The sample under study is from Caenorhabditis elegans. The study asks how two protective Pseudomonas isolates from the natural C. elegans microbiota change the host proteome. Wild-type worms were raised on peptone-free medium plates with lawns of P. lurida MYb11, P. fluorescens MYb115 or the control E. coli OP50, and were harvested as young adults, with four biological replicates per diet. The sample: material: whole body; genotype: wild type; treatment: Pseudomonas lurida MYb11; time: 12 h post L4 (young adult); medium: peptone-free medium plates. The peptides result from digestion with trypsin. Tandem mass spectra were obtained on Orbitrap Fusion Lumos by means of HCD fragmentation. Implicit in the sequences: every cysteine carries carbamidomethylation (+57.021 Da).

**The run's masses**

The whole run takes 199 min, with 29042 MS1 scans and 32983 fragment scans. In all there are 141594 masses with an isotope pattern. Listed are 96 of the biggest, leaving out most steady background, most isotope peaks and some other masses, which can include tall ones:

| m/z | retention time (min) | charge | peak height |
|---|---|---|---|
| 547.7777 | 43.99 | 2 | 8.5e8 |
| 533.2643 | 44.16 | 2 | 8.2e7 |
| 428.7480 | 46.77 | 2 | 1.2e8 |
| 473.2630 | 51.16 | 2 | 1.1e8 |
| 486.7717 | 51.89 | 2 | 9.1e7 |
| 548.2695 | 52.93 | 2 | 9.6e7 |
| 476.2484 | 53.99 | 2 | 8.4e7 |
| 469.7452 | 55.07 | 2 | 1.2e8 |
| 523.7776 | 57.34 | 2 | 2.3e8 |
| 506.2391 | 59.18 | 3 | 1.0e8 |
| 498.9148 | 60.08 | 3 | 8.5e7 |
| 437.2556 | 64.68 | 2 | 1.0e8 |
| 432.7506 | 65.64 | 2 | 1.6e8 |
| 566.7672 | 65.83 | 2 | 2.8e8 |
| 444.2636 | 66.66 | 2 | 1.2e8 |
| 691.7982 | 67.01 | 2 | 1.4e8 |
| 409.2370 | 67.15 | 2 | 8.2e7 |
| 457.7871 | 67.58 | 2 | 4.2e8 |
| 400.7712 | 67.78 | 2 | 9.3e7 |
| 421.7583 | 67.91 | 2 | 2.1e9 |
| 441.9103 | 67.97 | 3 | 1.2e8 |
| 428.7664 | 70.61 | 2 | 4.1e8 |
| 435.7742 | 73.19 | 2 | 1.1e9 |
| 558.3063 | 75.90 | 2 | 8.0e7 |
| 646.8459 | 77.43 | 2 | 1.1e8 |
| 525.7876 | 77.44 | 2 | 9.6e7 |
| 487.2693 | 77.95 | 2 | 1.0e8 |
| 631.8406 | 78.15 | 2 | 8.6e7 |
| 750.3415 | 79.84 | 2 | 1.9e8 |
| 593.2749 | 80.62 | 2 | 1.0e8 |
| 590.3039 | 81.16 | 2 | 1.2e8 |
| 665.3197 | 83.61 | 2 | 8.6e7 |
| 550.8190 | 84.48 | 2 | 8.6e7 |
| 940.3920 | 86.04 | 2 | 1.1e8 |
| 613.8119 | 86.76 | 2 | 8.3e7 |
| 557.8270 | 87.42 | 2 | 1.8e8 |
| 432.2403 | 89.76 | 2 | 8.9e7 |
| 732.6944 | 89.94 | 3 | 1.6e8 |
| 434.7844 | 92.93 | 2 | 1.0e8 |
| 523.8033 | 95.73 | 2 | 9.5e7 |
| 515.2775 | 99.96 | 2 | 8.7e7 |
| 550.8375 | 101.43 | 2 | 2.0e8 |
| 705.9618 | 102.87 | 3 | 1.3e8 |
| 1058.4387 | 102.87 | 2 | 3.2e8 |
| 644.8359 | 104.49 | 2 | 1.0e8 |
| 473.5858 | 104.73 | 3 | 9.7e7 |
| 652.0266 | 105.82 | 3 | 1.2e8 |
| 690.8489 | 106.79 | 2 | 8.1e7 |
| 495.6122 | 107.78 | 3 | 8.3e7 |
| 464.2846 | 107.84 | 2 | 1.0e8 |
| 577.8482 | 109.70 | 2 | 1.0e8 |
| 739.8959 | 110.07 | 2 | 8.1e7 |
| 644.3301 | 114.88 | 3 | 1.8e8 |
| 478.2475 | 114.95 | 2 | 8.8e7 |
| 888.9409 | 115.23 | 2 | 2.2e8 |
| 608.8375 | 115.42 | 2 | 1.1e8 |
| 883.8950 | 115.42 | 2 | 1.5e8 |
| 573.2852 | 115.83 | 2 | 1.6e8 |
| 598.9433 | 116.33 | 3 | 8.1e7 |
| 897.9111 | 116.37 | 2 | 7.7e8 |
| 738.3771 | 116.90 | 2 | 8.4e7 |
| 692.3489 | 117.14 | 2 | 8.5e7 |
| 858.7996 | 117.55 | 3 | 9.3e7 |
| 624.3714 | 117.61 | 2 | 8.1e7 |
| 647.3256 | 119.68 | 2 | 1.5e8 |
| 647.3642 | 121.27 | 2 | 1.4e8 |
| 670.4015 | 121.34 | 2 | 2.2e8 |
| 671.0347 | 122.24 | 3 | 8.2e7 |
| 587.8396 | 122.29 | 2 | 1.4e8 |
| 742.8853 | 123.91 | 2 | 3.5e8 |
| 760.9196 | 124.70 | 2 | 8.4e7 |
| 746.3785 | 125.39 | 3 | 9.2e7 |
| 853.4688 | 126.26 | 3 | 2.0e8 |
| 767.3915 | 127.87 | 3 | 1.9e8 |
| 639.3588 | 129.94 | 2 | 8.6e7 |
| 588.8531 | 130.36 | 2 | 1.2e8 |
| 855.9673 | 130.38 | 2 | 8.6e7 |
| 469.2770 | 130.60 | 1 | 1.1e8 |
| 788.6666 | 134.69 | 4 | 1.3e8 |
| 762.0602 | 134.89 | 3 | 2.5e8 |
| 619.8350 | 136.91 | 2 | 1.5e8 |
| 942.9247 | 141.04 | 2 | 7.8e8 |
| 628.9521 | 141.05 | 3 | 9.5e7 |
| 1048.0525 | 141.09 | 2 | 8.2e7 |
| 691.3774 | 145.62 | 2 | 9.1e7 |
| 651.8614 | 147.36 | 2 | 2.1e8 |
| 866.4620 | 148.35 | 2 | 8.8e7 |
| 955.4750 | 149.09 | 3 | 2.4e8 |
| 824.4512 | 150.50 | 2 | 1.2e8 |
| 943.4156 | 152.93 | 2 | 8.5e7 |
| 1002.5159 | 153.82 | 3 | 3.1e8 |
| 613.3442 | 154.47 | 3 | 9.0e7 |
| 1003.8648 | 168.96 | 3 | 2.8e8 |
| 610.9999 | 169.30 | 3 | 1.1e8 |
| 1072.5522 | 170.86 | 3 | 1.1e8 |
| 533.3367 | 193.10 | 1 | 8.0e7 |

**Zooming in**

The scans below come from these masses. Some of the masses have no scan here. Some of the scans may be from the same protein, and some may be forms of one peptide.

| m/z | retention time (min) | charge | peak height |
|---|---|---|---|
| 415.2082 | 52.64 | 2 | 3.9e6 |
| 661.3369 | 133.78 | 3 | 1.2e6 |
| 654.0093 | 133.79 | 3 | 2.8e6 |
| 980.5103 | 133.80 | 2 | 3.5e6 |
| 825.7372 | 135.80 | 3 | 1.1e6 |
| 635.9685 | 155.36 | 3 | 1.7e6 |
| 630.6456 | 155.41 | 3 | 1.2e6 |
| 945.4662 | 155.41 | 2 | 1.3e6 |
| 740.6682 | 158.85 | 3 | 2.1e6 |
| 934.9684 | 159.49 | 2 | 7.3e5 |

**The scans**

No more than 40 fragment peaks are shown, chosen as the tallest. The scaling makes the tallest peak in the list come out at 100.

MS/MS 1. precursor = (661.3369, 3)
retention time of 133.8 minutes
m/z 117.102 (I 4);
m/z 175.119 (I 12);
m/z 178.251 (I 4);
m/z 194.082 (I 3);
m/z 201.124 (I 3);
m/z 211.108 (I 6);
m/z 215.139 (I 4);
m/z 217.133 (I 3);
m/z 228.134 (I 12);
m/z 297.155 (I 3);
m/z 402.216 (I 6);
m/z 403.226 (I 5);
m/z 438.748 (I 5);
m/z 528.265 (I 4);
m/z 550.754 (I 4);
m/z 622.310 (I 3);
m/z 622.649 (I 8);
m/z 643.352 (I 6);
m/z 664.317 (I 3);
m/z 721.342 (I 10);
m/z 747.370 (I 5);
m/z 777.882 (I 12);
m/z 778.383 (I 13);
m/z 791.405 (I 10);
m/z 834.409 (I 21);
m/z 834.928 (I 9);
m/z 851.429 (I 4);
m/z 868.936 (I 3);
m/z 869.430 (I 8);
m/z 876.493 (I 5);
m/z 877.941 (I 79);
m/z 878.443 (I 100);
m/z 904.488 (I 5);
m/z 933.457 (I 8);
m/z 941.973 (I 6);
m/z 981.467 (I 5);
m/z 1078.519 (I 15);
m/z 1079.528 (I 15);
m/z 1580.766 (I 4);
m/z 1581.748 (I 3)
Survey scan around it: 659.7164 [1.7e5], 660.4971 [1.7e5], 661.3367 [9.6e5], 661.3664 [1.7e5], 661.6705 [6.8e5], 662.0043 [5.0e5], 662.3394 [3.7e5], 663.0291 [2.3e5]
Annotation: -
Best match: no peptide assigned

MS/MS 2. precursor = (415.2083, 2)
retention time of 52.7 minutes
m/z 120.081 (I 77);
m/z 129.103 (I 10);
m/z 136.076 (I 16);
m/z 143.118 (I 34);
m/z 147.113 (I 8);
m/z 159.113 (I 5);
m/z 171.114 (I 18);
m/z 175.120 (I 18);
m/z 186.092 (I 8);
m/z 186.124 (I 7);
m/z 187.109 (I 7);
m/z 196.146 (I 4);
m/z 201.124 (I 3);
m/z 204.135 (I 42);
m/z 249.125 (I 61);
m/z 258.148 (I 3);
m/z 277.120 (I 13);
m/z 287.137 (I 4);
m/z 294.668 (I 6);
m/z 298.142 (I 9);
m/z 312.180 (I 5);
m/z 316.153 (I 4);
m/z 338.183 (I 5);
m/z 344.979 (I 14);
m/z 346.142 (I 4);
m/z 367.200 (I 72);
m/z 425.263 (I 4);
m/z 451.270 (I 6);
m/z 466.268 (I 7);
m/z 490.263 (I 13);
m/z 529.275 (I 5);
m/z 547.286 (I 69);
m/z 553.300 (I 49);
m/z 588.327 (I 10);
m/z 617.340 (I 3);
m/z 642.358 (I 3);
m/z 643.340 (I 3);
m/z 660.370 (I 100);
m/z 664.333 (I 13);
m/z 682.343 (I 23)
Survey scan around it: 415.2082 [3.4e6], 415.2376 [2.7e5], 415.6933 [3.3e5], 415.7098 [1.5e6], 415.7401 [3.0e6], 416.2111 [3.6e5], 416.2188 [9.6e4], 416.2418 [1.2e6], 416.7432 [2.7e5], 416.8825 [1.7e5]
Annotation:
mz,ion
147.11,y1 +K
204.14,y2 +G
367.20,y3 +Y
466.27,y4 +V
553.30,y5 +S
682.34,y6 +E
277.12,b2 +FE
129.10,y1-18
186.12,y2-18
187.11,y2-17
664.33,y6-18
346.14,b3-18
249.13,a2
298.14,internal ESV-18
316.15,internal ESV
120.08,imm. F
136.08,imm. Y
Best match: FESVYGK
ID confidence: 99%

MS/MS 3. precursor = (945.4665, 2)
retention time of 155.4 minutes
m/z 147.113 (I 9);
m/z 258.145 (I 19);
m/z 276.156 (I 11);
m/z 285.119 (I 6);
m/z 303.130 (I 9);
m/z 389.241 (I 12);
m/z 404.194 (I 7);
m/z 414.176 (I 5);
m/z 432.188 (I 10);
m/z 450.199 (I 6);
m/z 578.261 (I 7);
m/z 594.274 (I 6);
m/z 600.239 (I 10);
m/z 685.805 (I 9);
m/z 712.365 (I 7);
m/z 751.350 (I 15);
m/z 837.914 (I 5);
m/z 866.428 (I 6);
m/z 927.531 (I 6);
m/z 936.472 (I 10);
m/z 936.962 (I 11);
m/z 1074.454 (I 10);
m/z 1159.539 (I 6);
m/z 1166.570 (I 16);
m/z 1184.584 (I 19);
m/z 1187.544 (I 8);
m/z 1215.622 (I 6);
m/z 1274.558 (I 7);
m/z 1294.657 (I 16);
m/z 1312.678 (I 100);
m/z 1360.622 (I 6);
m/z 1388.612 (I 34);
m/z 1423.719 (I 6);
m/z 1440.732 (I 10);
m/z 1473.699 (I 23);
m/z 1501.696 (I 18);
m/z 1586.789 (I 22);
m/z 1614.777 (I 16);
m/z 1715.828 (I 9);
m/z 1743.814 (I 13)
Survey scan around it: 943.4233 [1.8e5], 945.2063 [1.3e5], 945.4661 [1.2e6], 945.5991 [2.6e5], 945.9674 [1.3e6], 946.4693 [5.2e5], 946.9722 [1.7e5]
Annotation:
mz,ion
147.11,y1 +K
276.16,y2 +E
389.24,y3 +L
1215.62,y10
1312.68,y11 +P
1440.73,y12 +Q
837.91,y14^2 +SF
866.43,y15^2 +G
303.13,b4
450.20,b5 +F
578.26,b6 +Q
1074.45,b10
1187.54,b11 +L
1274.56,b12 +S
1388.61,b13 +N
1501.70,b14 +L
1614.78,b15 +L
1743.81,b16 +E
258.15,y2-18
1294.66,y11-18
1423.72,y12-17
712.37,y12-17^2
285.12,b4-18
432.19,b5-18
1159.54,a11
1360.62,a13
1473.70,a14
1586.79,a15
1715.83,a16
936.47,p-18^2
936.96,p-17^2
Best match: ASGSFQPTEFLSNLLEK with a sodium ion in place of a proton (+21.982 Da) (unlocalised)
ID confidence: 90%

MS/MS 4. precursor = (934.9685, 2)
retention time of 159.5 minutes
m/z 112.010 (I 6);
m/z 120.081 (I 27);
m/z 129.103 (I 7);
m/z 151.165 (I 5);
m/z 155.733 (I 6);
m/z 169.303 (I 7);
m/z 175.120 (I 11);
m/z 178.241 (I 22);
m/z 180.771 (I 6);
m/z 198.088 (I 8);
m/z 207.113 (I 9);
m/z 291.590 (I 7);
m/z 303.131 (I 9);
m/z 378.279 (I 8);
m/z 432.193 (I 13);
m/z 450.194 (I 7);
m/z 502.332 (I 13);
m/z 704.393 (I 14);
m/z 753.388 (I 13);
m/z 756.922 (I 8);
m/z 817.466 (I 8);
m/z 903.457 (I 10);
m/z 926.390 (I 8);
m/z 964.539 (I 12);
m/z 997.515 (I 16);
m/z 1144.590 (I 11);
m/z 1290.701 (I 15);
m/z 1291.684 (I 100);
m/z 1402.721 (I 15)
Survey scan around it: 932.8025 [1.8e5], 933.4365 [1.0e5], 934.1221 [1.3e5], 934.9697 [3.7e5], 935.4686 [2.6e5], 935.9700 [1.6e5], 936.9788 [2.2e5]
Against scan 3, this peptide measures about 21.00 Da lighter. Shared peaks include scan 3's b4 and b5. Shifted by that mass: scan 3's y11 to 1291.68.
Annotation:
mz,ion
502.33,y4
704.39,y6 +SN[Deamidated]
817.47,y7 +L
964.54,y8 +F
1291.68,y11 +PTE
303.13,b4
450.19,b5 +F
129.10,y1-18
1402.72,y12-17
198.09,b3-18
432.19,b5-18
120.08,imm. F
Best match: ASGSFQPTEFLSN[Deamidated]LLEK
ID confidence: 90%

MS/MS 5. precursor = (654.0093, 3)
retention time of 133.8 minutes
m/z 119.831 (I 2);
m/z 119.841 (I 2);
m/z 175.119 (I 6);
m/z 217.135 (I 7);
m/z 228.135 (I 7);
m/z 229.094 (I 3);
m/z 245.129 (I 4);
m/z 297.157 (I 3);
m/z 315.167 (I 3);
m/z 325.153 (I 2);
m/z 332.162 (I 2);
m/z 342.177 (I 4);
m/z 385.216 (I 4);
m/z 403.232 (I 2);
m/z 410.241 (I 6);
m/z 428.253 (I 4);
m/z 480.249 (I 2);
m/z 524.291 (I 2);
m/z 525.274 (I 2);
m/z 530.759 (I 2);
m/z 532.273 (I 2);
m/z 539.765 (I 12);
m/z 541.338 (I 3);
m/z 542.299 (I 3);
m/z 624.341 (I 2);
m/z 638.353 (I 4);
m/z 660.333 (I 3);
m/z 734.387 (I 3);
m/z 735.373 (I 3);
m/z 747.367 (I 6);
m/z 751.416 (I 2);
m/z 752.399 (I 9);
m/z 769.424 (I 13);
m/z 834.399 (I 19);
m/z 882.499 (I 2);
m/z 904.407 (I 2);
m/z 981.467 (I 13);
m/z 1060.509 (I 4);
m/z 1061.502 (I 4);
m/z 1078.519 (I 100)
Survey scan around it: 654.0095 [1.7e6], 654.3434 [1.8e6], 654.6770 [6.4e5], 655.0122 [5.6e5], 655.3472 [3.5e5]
Annotation:
mz,ion
175.12,y1 +R
403.23,y3 +ID
532.27,y4 +E
660.33,y5 +Q
747.37,y6 +S
834.40,y7 +S
981.47,y8 +F
1078.52,y9 +P
539.77,y9^2
228.14,b2 +VQ
315.17,b3 +S
428.25,b4 +L
541.34,b5 +L
769.42,b7 +NN
882.50,b8 +I
385.22,y3-18
1060.51,y9-18
1061.50,y9-17
530.76,y9-18^2
297.16,b3-18
410.24,b4-18
638.35,b6-17
751.42,b7-18
752.40,b7-17
217.14,internal PF-28
229.09,internal NN
245.13,internal PF
332.16,internal PFS
342.18,internal LNN
Best match: VQSLLNNIPFSSQEIDR
ID confidence: 99%

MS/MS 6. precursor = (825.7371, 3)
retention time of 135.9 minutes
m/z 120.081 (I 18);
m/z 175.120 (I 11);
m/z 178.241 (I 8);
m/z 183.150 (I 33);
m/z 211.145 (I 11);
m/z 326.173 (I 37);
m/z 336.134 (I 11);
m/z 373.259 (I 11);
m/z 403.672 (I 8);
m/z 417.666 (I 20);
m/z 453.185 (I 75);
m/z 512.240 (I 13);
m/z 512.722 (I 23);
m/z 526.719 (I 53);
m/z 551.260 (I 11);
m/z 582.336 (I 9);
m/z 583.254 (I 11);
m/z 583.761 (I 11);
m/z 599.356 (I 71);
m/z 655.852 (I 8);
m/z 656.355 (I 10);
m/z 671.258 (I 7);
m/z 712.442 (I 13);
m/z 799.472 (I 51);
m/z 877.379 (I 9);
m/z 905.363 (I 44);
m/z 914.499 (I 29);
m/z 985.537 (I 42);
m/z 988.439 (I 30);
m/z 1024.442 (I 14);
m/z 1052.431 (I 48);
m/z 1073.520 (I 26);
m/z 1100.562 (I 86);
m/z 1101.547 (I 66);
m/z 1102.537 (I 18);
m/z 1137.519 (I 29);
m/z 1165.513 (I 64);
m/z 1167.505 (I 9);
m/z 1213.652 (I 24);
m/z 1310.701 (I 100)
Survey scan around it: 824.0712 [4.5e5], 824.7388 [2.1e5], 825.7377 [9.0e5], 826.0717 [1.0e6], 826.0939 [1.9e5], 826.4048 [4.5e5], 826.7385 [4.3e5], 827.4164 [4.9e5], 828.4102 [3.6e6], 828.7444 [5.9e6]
Annotation:
mz,ion
175.12,y1 +R
373.26,y3 +VV
599.36,y5 +PE
712.44,y6 +I
799.47,y7 +S
914.50,y8 +D
985.54,y9 +A
1100.56,y10 +D
1213.65,y11 +I
1310.70,y12 +P
655.85,y12^2
671.26,b5
336.13,b5^2
417.67,b6^2 +Y
905.36,b7 +A
453.19,b7^2
1052.43,b8 +F
526.72,b8^2
1165.51,b9 +L
988.44,b8-64
1024.44,a8
1137.52,a9
183.15,internal LP-28
211.15,internal LP
326.17,internal PID
512.24,internal PIDAD
120.08,imm. F
656.36,y12^2 M+1
Best match: HRDM[Oxidation]DYAFLPIDADSIPEVVR
ID confidence: 99%

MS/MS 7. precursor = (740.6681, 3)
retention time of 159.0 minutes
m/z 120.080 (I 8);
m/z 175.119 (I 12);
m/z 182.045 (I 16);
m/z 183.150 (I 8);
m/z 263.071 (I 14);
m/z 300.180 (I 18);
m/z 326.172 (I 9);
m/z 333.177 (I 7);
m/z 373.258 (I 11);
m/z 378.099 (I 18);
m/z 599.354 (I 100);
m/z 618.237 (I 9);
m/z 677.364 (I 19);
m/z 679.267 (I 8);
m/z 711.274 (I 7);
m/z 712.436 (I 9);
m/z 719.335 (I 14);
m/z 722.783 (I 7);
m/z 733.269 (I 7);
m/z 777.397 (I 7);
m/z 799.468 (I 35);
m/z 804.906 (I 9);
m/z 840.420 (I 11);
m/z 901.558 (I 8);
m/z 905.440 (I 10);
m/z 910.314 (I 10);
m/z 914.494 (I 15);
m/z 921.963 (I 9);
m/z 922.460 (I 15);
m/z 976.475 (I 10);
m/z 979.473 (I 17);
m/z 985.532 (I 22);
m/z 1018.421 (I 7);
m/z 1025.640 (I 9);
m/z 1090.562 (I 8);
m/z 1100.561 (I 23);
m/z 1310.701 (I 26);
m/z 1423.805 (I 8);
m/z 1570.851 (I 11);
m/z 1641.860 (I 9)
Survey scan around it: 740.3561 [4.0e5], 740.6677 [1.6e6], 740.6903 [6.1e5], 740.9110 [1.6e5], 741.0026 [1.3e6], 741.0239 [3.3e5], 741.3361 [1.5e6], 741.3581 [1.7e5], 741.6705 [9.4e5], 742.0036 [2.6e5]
Annotation: -
Best match: no reliable match

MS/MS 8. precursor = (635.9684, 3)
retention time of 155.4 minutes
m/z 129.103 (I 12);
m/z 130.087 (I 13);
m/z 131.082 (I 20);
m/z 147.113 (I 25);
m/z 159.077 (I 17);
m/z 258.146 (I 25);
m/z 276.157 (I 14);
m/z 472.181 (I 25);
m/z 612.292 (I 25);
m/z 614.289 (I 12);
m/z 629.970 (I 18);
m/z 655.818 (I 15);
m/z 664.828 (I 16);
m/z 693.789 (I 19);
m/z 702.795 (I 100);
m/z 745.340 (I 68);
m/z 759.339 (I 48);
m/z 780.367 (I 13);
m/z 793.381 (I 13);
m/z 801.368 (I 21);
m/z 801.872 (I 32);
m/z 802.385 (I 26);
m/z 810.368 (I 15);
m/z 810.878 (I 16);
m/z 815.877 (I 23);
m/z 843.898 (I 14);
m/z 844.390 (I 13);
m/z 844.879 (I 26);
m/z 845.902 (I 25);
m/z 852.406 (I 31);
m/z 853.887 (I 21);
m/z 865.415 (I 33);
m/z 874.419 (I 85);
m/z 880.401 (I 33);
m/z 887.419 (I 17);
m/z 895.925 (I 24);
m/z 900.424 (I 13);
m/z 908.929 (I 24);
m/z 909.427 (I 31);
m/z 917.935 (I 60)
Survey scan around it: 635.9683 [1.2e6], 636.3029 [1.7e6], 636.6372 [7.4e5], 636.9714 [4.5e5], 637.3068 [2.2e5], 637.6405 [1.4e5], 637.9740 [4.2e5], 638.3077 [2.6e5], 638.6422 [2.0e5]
Annotation:
mz,ion
147.11,y1 +K
276.16,y2 +E
664.83,y11^2
802.39,y13^2 +FQ
845.90,y14^2 +S
874.42,y15^2 +G
917.94,y16^2 +S
612.29,y16^3
159.08,b2 +AS
129.10,y1-18
130.09,y1-17
258.15,y2-18
655.82,y11-18^2
793.38,y13-18^2
865.42,y15-18^2
908.93,y16-18^2
909.43,y16-17^2
759.34,b8-17
131.08,a2
629.97,p-18^3
Best match: ASGSFQPTEFLSNLLEK plus a calcium ion in place of two protons (+37.947 Da), site not determined
ID confidence: 40%
Also possible: something else (60%)

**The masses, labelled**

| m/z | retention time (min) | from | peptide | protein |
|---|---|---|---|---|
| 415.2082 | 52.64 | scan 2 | FESVYGK | vit-6 |
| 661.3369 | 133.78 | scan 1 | unknown | - |
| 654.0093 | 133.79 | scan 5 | VQSLLNNIPFSSQEIDR | vit-6 |
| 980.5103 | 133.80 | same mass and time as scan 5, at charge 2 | VQSLLNNIPFSSQEIDR | vit-6 |
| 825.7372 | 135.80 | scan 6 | HRDM[Oxidation]DYAFLPIDADSIPEVVR | vit-6 |
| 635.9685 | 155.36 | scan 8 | ASGSFQPTEFLSNLLEK plus a calcium ion in place of two protons (+37.947 Da), site not determined (only a guess) | vit-6, if the peptide is right |
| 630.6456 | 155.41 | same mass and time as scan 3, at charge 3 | ASGSFQPTEFLSNLLEK with a sodium ion in place of a proton (+21.982 Da) (unlocalised) | vit-6 |
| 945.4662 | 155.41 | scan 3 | ASGSFQPTEFLSNLLEK and a sodium ion in place of a proton (+21.982 Da), position not fixed by the fragments | vit-6 |
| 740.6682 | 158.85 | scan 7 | unknown | - |
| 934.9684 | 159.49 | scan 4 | ASGSFQPTEFLSN[Deamidated]LLEK | vit-6 |

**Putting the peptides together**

- Scans 2, 3, 4, 5 and 6: 4 peptides of Vitellogenin-6 (vit-6, P18948). These scans cover residues 663-686, 768-784 and 805-825 of its 1651 residues. Scan 8 may belong here too.